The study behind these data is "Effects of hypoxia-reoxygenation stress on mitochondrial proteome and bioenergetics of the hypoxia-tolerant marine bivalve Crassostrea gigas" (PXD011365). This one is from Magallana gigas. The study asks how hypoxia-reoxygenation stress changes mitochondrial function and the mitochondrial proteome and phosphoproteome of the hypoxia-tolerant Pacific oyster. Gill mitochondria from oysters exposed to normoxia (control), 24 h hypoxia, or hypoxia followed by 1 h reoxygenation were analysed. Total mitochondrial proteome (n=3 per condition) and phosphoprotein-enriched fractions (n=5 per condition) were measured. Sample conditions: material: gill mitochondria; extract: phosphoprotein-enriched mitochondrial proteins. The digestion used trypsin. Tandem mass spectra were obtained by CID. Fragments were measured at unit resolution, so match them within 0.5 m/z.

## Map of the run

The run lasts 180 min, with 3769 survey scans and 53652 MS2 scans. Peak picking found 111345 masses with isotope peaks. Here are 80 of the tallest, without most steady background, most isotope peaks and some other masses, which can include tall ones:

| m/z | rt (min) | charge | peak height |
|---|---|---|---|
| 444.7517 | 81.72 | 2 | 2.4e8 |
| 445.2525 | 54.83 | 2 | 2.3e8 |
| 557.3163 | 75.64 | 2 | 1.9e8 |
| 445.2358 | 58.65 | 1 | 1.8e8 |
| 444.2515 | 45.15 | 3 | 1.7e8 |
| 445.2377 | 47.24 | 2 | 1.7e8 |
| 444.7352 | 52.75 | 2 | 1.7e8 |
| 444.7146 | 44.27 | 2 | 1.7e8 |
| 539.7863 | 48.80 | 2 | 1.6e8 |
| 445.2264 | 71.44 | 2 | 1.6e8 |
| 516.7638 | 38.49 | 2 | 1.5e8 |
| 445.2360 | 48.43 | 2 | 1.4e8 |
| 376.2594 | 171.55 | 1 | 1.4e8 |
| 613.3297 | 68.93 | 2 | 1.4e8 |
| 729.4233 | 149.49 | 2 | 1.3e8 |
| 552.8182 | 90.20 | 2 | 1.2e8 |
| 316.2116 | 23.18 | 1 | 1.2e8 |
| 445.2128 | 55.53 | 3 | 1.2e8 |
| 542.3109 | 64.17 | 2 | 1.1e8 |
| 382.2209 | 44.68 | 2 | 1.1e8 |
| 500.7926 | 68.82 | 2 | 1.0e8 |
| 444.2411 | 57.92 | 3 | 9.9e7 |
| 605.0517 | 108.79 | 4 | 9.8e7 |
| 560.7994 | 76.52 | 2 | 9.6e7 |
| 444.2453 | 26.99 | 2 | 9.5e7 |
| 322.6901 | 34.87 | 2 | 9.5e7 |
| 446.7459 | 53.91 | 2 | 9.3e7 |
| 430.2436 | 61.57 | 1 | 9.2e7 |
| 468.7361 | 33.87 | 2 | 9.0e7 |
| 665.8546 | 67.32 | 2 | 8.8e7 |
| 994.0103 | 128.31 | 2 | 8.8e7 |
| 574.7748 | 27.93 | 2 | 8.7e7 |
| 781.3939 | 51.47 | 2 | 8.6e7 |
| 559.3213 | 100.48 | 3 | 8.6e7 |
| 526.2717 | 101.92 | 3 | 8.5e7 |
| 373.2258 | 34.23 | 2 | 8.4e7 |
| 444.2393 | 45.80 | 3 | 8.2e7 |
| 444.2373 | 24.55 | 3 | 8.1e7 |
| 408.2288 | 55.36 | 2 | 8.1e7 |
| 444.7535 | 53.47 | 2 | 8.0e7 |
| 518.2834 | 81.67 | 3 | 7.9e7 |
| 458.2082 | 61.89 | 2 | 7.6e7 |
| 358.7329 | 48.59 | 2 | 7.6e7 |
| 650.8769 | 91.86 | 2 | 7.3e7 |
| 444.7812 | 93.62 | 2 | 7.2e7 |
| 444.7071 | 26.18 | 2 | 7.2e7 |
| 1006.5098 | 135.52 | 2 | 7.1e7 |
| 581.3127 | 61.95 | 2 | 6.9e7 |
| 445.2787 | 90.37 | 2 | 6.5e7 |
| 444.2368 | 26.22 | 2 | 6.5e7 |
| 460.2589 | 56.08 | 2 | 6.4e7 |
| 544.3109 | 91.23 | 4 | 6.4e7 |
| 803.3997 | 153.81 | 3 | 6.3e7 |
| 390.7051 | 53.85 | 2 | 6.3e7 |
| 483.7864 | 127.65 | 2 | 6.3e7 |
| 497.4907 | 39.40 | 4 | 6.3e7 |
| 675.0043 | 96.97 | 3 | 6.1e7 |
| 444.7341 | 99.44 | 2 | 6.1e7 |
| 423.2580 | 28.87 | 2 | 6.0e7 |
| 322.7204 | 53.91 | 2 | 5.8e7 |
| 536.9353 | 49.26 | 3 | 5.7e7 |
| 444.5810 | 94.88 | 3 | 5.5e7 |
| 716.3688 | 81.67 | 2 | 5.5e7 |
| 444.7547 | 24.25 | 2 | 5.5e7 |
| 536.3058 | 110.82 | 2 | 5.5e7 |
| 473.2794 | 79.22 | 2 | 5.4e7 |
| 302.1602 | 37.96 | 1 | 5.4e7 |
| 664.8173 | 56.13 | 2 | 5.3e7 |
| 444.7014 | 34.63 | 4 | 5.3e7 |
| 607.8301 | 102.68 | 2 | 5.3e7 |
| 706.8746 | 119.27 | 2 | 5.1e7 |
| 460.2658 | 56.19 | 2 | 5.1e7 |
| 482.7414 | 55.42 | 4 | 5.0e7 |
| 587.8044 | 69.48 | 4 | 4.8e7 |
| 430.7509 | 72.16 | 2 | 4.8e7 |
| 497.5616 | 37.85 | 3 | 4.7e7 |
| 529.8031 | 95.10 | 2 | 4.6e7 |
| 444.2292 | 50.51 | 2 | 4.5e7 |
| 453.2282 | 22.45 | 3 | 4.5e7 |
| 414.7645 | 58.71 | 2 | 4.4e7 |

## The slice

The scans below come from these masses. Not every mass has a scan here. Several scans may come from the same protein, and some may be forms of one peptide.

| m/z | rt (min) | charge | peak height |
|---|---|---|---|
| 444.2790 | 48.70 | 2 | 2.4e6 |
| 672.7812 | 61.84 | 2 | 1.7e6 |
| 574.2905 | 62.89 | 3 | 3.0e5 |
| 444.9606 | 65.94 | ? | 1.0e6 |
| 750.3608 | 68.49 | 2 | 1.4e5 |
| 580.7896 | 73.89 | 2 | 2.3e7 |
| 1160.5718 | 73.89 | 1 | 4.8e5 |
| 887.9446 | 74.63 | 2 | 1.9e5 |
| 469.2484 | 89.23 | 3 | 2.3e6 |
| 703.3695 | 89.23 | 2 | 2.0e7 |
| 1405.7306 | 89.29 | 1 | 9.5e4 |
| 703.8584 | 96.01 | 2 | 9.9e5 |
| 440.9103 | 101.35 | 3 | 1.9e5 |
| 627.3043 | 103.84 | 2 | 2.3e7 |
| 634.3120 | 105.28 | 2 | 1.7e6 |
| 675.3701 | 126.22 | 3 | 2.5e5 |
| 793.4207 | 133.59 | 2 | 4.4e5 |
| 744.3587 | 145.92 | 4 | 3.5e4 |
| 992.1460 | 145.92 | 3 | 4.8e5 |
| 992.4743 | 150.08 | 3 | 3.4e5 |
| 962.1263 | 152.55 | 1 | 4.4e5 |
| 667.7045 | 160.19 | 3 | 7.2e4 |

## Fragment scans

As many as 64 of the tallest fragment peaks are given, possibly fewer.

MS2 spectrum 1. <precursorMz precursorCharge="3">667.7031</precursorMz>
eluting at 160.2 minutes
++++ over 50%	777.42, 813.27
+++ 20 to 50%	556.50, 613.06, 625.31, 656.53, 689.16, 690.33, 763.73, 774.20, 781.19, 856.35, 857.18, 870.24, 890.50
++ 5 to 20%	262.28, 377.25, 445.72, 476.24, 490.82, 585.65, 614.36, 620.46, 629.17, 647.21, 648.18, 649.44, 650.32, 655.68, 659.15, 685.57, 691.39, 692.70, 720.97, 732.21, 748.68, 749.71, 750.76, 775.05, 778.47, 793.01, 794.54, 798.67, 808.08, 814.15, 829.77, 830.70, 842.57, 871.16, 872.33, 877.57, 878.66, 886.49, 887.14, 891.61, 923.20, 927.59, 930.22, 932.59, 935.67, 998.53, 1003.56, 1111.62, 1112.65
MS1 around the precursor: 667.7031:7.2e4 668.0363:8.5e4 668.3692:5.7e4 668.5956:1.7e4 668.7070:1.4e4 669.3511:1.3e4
Likeliest peptide: AAFPAQVISLILSDVVDDK (0.99)
Annotation:
ion	m/z
y7	777.42
b16^2	813.27
y6	690.33
b13^2	656.53
b11^2	556.50
b17^2	870.24
b12^2	613.06
y8	890.50
b15^2 or y14-H2O^2	763.73
y17^2	930.22
y12^2	659.15
y7 iso1	778.47
y8 iso1	891.61
y3	377.25
y6 iso1	691.39
b10	998.53
y4	476.24
y2	262.28
b11	1111.62
y15^2	808.08
b8	798.67
y9	1003.56
b7	685.57
y8^2	445.72

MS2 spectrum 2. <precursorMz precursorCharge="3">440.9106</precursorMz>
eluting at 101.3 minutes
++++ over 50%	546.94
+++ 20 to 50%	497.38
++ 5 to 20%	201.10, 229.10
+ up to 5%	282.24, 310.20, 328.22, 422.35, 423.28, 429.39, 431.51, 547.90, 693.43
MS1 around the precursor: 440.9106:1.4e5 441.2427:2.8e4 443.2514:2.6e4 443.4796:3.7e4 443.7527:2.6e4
Likeliest peptide: DLVGEFSNAIKK (0.60)
Annotation:
ion	m/z
y10^2	546.94
y9^2	497.38
a2	201.10
b2	229.10
b3	328.22
b3-H2O	310.20

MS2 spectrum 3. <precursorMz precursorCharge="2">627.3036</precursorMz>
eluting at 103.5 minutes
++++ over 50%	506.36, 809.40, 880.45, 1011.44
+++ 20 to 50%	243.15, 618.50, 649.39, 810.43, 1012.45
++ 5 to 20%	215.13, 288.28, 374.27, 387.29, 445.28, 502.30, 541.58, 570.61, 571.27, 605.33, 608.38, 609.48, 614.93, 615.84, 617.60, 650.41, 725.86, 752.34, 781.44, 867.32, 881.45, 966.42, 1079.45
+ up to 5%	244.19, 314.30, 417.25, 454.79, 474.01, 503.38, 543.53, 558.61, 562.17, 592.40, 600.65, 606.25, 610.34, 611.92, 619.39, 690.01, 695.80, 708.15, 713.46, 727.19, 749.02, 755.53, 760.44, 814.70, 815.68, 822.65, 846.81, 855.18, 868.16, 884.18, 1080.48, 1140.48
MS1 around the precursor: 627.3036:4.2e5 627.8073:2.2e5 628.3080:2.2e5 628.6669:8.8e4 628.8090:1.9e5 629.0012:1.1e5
Likeliest peptide: IEMAC[Carbamidomethyl]FDVIR (0.99)
Annotation:
ion	m/z
y8	1011.44
y8^2	506.36
y7	880.45
y6	809.40
y8 iso1	1012.45
b2	243.15
y5	649.39
parent-H2O^2	618.50
y6 iso1	810.43
y7 iso1	881.45
y4	502.30
a2	215.13
b4	445.28
b3	374.27
b5	605.33
y5 iso1	650.41
y3	387.29
b7	867.32
y9^2	570.61
y2	288.28
b8	966.42
b6	752.34
b9	1079.45
b5 iso1	606.25
b7 iso1	868.16
y4 iso1	503.38
y9	1140.48
a4	417.25
b9 iso1	1080.48

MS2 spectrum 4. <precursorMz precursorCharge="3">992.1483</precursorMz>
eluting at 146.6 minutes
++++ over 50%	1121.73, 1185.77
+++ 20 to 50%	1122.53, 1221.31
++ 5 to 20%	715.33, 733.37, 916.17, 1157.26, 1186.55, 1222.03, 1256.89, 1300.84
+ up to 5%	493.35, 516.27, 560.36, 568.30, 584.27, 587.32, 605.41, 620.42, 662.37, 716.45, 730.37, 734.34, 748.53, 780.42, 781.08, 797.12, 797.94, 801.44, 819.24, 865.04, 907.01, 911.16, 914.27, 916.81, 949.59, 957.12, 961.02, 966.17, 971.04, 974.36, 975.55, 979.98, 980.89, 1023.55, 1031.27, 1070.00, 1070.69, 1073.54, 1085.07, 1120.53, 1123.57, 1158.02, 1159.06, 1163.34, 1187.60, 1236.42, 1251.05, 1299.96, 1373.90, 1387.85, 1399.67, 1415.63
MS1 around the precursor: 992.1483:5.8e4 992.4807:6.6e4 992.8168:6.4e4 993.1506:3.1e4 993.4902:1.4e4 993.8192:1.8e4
Likeliest peptide: DIFSAAGAPVDWEDVDVTPVKGPDGNFR (0.90)
Annotation:
ion	m/z
y20^2	1121.73
y22^2	1185.77
y23^2	1221.31
y21^2	1157.26
b8	733.37
y24^2	1256.89
b8-H2O	715.33
b6	605.41
b8 iso1	734.34
b7	662.37
b8-H2O iso1	716.45
b5-H2O	516.27
y17^2	966.17
y26^2	1373.90
b6-H2O	587.32
y4	493.35

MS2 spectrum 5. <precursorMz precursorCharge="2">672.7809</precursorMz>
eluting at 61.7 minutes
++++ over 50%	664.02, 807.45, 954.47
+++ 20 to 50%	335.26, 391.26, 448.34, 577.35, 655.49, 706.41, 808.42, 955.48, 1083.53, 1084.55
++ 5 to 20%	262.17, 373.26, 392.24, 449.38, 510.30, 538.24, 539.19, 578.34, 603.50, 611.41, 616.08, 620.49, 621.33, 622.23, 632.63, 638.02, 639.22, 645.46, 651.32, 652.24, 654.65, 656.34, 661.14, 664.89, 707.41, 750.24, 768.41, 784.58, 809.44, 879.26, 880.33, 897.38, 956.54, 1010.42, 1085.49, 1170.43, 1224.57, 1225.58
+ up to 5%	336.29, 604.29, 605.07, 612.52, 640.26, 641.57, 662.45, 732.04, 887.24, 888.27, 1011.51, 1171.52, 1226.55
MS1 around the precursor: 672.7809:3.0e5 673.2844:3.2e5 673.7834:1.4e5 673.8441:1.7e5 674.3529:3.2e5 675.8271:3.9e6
Likeliest peptide: C[Propionamide]SEFTEEIC[Carbamidomethyl]R (0.70)
Annotation:
ion	m/z
parent-H2O^2	664.02
y6	807.45
y7	954.47
y5	706.41
y8	1083.53
y4	577.35
y6 iso1	808.42
y2	335.26
b3	391.26
y7 iso1	955.48
y3	448.34
y8 iso1	1084.55
b4	538.24
b3-H2O	373.26
y5 iso1	707.41
b2	262.17
y4 iso1	578.34
b8	1010.42
b5-H2O	621.33
b9	1170.43
a4	510.30
b7	897.38
b6	768.41
b3 iso1	392.24
a5	611.41
b4 iso1	539.19
y3 iso1	449.38
b9 iso1	1171.52
b8 iso1	1011.51

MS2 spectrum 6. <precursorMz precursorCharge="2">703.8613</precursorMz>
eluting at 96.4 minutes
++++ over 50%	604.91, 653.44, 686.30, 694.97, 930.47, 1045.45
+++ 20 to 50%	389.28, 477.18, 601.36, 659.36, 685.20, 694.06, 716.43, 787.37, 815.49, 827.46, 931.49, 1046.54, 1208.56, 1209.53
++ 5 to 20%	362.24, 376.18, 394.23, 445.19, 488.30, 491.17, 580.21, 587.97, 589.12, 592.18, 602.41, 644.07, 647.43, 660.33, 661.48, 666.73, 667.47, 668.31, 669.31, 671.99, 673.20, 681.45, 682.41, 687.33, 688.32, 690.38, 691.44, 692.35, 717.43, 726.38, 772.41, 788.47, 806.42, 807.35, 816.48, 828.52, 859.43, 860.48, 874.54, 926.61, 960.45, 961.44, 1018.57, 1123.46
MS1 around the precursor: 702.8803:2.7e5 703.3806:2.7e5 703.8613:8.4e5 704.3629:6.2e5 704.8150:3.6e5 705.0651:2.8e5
Likeliest peptide: TPYN[Deamidated]DVDLVTIR (0.99)
Annotation:
ion	m/z
y11^2	653.44
y10^2	604.91
y9	1045.45
parent-H2O^2	694.97
y8	930.47
y7	815.49
y9 iso1	1046.54
y5	601.36
y10	1208.56
b4	477.18
y6	716.43
y8 iso1	931.49
y3	389.28
y10 iso1	1209.53
y4	488.30
b7	806.42
b5	592.18
y7 iso1	816.48
b3	362.24
y6 iso1	717.43
y5 iso1	602.41
b6-H2O	673.20
b7 iso1	807.35
b9	1018.57

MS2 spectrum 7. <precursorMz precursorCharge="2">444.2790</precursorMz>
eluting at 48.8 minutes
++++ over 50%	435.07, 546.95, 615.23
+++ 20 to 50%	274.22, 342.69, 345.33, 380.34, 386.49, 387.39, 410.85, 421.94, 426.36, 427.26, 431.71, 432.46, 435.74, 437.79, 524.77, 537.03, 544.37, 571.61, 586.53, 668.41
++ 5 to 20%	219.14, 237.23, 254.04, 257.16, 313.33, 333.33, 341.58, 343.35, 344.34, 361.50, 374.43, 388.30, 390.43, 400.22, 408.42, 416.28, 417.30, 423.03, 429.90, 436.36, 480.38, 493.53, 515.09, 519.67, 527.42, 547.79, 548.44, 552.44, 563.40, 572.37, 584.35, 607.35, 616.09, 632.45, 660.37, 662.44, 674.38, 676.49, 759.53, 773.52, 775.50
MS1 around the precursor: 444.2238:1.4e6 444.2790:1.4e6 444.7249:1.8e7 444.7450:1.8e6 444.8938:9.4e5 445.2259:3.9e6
Likeliest peptide: not identified

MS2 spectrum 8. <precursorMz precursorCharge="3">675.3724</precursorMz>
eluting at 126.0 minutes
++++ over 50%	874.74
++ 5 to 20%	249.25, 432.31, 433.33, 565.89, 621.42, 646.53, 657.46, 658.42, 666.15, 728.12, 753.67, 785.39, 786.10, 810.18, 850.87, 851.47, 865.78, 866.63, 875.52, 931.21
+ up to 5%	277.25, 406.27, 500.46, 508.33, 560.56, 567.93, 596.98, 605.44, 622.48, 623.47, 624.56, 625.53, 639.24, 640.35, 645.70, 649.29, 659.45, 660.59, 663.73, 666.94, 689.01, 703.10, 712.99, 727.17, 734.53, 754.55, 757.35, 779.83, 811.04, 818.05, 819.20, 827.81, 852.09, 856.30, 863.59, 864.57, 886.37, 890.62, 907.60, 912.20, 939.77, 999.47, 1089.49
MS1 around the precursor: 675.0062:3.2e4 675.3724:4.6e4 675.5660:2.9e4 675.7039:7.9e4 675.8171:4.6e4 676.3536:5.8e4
Likeliest peptide: YIEIEEQKQELLTFLK (0.99)
Annotation:
ion	m/z
y14^2	874.74
y13^2	810.18
y14-H2O^2 or y14-NH3^2	865.78
y12^2	753.67
a2	249.25
y5	621.42
b2	277.25
y7	863.59
y6	734.53
y11^2	689.01
y9^2	560.56
y4	508.33
b3	406.27
y5 iso1	622.48
y7 iso1	864.57

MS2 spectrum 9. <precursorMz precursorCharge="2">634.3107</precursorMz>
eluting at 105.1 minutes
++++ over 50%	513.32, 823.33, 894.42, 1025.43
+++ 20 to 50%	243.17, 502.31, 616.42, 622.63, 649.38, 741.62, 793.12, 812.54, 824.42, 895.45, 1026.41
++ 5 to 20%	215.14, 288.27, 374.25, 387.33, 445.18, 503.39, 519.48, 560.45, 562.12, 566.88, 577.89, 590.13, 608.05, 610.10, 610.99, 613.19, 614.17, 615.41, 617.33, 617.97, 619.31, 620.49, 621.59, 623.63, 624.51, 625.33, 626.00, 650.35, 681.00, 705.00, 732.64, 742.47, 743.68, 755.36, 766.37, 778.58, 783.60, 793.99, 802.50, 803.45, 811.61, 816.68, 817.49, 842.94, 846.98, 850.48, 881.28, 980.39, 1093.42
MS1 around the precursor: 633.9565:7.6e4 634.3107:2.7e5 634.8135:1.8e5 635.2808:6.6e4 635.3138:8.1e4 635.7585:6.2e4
Compared with scan 3, the neutral mass is about 14.01 Da heavier. Recurring here: scan 3's b2, b3, b4, y2, y3, y4 and y5. Shifted by that mass: that scan's b5 to 619.31, b6 to 766.37, b7 to 881.28, b8 to 980.39, b9 to 1093.42.
Likeliest peptide: IEMAC[Propionamide]FDVIR (0.90)
Annotation:
ion	m/z
y8	1025.43
y6	823.33
y8^2	513.32
y7	894.42
y5	649.38
y8 iso1	1026.41
b2	243.17
y7 iso1	895.45
y6 iso1	824.42
y4	502.31
parent-H2O^2	625.33
y9^2	577.89
b4	445.18
a2	215.14
y5 iso1	650.35
b3	374.25
b5	619.31
y2	288.27
y3	387.33
b6	766.37
b8	980.39
b9	1093.42
b7	881.28
y4 iso1	503.39

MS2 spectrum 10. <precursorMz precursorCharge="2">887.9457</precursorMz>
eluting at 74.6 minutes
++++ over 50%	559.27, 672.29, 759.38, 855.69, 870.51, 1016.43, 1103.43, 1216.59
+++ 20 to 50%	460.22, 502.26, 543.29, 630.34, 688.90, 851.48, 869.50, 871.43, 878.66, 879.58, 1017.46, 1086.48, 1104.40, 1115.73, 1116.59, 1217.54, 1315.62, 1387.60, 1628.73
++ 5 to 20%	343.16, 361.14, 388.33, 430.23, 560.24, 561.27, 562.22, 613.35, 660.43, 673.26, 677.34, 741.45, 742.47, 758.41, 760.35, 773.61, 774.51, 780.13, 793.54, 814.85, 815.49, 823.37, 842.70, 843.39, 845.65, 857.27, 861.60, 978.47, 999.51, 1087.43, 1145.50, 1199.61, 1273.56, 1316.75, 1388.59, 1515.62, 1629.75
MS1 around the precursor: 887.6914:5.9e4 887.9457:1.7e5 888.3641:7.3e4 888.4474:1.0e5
Likeliest peptide: [Acetyl]-SSSGVVLSQEEQNQIK (0.99)
Annotation:
ion	m/z
y9	1103.43
y8	1016.43
y6 or b8	759.38
b6	559.27
b7	672.29
y10	1216.59
y4	502.26
b5	460.22
y9 iso1	1104.40
y11	1315.62
b15	1628.73
y5	630.34
y8 iso1	1017.46
y9-NH3	1086.48
y10 iso1	1217.54
b13	1387.60
b15 iso1	1629.75
b14	1515.62
b11	1145.50
b4	361.14
y6-H2O or b8-H2O	741.45
b4-H2O	343.16
y15^2	823.37
b7 iso1	673.26
y9-NH3 iso1	1087.43
y11 iso1	1316.75
b10-NH3 or y8-NH3	999.51
b6 iso1	560.24
y14^2	780.13
y3	388.33
y5-NH3	613.35
b13 iso1	1388.59
b12	1273.56

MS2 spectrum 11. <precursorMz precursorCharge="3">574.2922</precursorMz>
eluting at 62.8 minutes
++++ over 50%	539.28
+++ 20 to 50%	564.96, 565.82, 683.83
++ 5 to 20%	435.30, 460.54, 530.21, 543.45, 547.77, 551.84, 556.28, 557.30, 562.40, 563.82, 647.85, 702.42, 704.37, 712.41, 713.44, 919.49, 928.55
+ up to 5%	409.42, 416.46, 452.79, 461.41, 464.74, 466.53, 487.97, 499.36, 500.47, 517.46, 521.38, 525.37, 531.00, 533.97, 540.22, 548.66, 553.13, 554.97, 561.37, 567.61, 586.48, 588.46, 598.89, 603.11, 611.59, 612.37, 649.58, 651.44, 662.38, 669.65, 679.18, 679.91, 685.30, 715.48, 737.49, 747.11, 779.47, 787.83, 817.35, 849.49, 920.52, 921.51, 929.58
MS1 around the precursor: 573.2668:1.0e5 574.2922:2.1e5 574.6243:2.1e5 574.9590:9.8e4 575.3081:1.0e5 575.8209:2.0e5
Likeliest peptide: DREPYGVNQYGPVVK (0.90)
Annotation:
ion	m/z
y5	499.36
y6	662.38
b7	817.35

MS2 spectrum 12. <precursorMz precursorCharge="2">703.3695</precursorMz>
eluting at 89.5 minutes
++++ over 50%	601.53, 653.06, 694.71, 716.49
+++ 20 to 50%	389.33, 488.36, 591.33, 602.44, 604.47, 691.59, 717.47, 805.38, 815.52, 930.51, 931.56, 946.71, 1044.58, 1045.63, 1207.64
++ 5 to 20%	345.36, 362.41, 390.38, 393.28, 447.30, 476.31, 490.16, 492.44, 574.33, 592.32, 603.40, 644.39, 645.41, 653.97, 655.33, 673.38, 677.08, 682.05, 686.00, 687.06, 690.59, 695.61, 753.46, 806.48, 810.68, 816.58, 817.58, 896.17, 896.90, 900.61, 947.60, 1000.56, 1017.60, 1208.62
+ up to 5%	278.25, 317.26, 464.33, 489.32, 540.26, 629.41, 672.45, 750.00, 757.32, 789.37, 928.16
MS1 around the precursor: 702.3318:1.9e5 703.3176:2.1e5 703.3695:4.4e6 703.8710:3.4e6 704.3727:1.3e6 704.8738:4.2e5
Relative to scan 6, this peptide measures about 0.98 Da lighter. Shared peaks include that scan's y3, y4, y5, y6, y7, y8, y10^2 and y11^2.
Likeliest peptide: TPYNDVDLVTIR (0.99)
Annotation:
ion	m/z
y11^2	653.06
parent-H2O^2	694.71
y6	716.49
y5	601.53
y9	1044.58
y3	389.33
y7	815.52
y8	930.51
y4	488.36
y10	1207.64
y6 iso1	717.47
b5	591.33
y8 iso1	931.56
y9 iso1	1045.63
y5 iso1	602.44
y10^2	604.47
b7	805.38
y7 iso1	816.58
b9	1017.60
y10 iso1	1208.62
y3 iso1	390.38
b7 iso1	806.48
b6-NH3	673.38
b9-NH3	1000.56
b4	476.31
b5-NH3	574.33
b5 iso1	592.32
y4 iso1	489.32
b6-H2O	672.45

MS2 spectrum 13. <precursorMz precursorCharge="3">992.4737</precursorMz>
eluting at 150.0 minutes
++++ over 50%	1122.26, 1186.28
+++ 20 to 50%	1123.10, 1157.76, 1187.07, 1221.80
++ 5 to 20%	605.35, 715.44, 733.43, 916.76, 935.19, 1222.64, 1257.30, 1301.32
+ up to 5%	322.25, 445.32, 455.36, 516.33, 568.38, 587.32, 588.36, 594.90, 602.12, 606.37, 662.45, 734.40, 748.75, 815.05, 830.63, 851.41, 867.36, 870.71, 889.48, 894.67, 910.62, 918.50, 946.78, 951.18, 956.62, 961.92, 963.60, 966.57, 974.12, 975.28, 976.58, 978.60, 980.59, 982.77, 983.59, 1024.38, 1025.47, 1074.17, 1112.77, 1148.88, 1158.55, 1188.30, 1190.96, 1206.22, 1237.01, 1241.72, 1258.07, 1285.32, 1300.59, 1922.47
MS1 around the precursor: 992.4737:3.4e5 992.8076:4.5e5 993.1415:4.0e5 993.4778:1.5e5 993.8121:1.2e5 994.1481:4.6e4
Compared with scan 4, the neutral mass is about 0.98 Da heavier. The peaks in common include scan 4's b6, b7, b8, y17^2, y21^2, y23^2 and y24^2.
Likeliest peptide: DIFSAAGAPVDWEDVDVTPVKGPDGN[Deamidated]FR (0.85)
Annotation:
ion	m/z
y20^2	1122.26
y22^2	1186.28
y23^2	1221.80
y21^2	1157.76
y26^3	916.76
b8	733.43
y24^2	1257.30
b8-H2O	715.44
b6	605.35
b7	662.45
y17^2	966.57
y25^2	1300.59
b5-H2O	516.33
b8 iso1	734.40
y2	322.25
b6 iso1	606.37

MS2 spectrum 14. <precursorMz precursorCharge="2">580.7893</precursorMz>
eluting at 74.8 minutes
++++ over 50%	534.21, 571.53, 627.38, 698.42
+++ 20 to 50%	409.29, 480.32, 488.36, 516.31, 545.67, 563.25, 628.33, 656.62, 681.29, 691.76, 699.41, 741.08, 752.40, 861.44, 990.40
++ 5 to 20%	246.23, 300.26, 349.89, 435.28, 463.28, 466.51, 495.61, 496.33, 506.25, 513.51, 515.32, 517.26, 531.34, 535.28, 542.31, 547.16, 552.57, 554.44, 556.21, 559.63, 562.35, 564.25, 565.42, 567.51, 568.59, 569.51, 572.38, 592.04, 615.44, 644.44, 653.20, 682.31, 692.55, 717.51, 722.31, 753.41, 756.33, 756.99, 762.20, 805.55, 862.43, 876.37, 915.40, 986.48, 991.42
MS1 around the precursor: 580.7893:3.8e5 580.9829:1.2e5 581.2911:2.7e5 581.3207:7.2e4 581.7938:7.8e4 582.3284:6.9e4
Likeliest peptide: VAEYAFAYAR (0.99)
Annotation:
ion	m/z
parent-H2O^2	571.53
y5	627.38
y6	698.42
b5	534.21
y4	480.32
y7	861.44
y3	409.29
y8	990.40
b7	752.40
b6	681.29
b5-H2O	516.31
y5 iso1	628.33
y6 iso1	699.41
b4	463.28
y2	246.23
y7 iso1	862.43
a4	435.28
b8	915.40
y8 iso1	991.42
b5 iso1	535.28
b3	300.26
y9^2	531.34
b6 iso1	682.31
b7 iso1	753.41
y6^2	349.89
b5-H2O iso1	517.26
b9	986.48

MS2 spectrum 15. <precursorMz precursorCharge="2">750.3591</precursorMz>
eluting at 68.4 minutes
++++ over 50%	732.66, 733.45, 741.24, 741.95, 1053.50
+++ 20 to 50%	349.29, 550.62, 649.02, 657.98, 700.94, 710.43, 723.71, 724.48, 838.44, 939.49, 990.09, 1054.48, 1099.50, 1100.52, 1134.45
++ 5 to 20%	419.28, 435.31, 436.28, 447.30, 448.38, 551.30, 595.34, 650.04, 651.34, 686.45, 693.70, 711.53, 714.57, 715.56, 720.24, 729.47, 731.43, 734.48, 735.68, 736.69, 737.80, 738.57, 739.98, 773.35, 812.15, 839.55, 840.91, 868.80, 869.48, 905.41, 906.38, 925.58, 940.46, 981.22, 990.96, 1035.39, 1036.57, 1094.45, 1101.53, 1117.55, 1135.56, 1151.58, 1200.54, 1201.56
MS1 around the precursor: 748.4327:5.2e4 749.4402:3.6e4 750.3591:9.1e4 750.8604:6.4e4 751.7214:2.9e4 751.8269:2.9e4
Likeliest peptide: ANNFNTQDFVMAK (0.90)
Annotation:
ion	m/z
parent-H2O^2	741.24
y9	1053.50
y8	939.49
y3	349.29
y11^2	657.98
y6	710.43
y9 iso1	1054.48
y7	838.44
b4	447.30
b10	1151.58
y9-NH3	1036.57
y10	1200.54
y5	595.34
y8 iso1	940.46
y10 iso1	1201.56
a4	419.28
y7 iso1	839.55
b8	905.41
b7-NH3	773.35

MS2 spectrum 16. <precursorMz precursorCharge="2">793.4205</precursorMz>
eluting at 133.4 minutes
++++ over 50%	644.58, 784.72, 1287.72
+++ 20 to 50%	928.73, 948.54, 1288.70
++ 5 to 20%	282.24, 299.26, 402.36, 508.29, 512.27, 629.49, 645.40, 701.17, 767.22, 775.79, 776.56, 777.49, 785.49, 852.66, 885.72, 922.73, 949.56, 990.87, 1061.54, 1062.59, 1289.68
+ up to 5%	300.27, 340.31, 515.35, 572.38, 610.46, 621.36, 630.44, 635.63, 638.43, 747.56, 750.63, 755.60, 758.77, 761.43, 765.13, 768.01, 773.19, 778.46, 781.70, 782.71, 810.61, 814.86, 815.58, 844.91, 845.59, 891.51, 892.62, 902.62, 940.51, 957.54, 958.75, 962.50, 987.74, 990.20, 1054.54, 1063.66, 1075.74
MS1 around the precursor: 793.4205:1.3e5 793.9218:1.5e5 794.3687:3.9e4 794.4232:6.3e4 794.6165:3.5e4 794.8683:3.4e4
Likeliest peptide: QGIPELGDFGGLGLGR (0.99)
Annotation:
ion	m/z
y13^2	644.58
parent-H2O^2	784.72
y13	1287.72
y13 iso1	1288.70
y10	948.54
y8	776.56
b3	299.26
y10 iso1	949.56
y11	1061.54
y14^2	701.17
y7	629.49
y11 iso1	1062.59
y4	402.36
y8 iso1	777.49
b3-NH3	282.24
b5-NH3	508.29
y9	891.51
b6	638.43
y6	572.38
b6-NH3	621.36
y5	515.35
b8	810.61
b11-NH3	1054.54
b9	957.54
b9-NH3	940.51
y7 iso1	630.44
a6	610.46
y9 iso1	892.62

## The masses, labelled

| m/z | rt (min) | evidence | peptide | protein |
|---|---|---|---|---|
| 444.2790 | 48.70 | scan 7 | unlabelled | - |
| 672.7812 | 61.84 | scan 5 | C[Propionamide]SEFTEEIC[Carbamidomethyl]R (uncertain) | Isocitrate dehydrogenase [NAD] subunit, mitochondrial (A0A8W8HLL3), if the peptide is right |
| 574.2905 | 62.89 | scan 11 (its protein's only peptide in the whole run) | DREPYGVNQYGPVVK | T-cell immunomodulatory protein (K1QFE5) (rests on one peptide) |
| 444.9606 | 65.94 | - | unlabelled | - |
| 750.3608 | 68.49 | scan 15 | ANNFNTQDFVMAK | Flavin-containing monooxygenase (A0A8W8LWI9) |
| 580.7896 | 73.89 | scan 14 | VAEYAFAYAR | Isocitrate dehydrogenase [NAD] subunit, mitochondrial (A0A8W8HLL3) |
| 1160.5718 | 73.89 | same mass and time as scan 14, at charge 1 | VAEYAFAYAR | Isocitrate dehydrogenase [NAD] subunit, mitochondrial (A0A8W8HLL3) |
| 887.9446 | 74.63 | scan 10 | [Acetyl]-SSSGVVLSQEEQNQIK | Uncharacterized protein (A0A8W8JXV5) |
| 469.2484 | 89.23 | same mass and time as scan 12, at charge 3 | TPYNDVDLVTIR | Isocitrate dehydrogenase [NAD] subunit, mitochondrial (A0A8W8HLL3) |
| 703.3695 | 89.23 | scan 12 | TPYNDVDLVTIR | Isocitrate dehydrogenase [NAD] subunit, mitochondrial (A0A8W8HLL3) |
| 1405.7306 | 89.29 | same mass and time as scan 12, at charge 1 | TPYNDVDLVTIR | Isocitrate dehydrogenase [NAD] subunit, mitochondrial (A0A8W8HLL3) |
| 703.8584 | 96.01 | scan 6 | TPYN[Deamidated]DVDLVTIR | Isocitrate dehydrogenase [NAD] subunit, mitochondrial (A0A8W8HLL3) |
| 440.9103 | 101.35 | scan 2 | DLVGEFSNAIKK (uncertain) | Flavin-containing monooxygenase (A0A8W8LWI9), if the peptide is right |
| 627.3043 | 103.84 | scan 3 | IEMAC[Carbamidomethyl]FDVIR | Isocitrate dehydrogenase [NAD] subunit, mitochondrial (A0A8W8HLL3) |
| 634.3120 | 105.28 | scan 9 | IEMAC[Propionamide]FDVIR | Isocitrate dehydrogenase [NAD] subunit, mitochondrial (A0A8W8HLL3) |
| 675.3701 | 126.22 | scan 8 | YIEIEEQKQELLTFLK | Uncharacterized protein (A0A8W8JXV5) |
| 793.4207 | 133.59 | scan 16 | QGIPELGDFGGLGLGR | Uncharacterized protein (A0A8W8JXV5) |
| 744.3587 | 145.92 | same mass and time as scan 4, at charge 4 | DIFSAAGAPVDWEDVDVTPVKGPDGNFR | Isocitrate dehydrogenase [NAD] subunit, mitochondrial (A0A8W8HLL3) |
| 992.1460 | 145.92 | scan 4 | DIFSAAGAPVDWEDVDVTPVKGPDGNFR | Isocitrate dehydrogenase [NAD] subunit, mitochondrial (A0A8W8HLL3) |
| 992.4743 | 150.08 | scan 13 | DIFSAAGAPVDWEDVDVTPVKGPDGN[Deamidated]FR | Isocitrate dehydrogenase [NAD] subunit, mitochondrial (A0A8W8HLL3) |
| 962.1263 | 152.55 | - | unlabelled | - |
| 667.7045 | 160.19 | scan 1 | AAFPAQVISLILSDVVDDK | Glycerate kinase (K1PYH1) |

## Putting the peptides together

- Scans 3, 4, 6, 9, 12, 13 and 14: 4 peptides of Isocitrate dehydrogenase [NAD] subunit, mitochondrial (A0A8W8HLL3, Magallana gigas). These scans cover residues 53-80, 136-147, 180-189 and 327-336 of its 366 residues. Scan 5 may belong here too.
- Scans 8, 10 and 16: 3 peptides of Uncharacterized protein (A0A8W8JXV5, Magallana gigas). These scans cover residues 2-17, 109-124 and 238-253 of its 366 residues.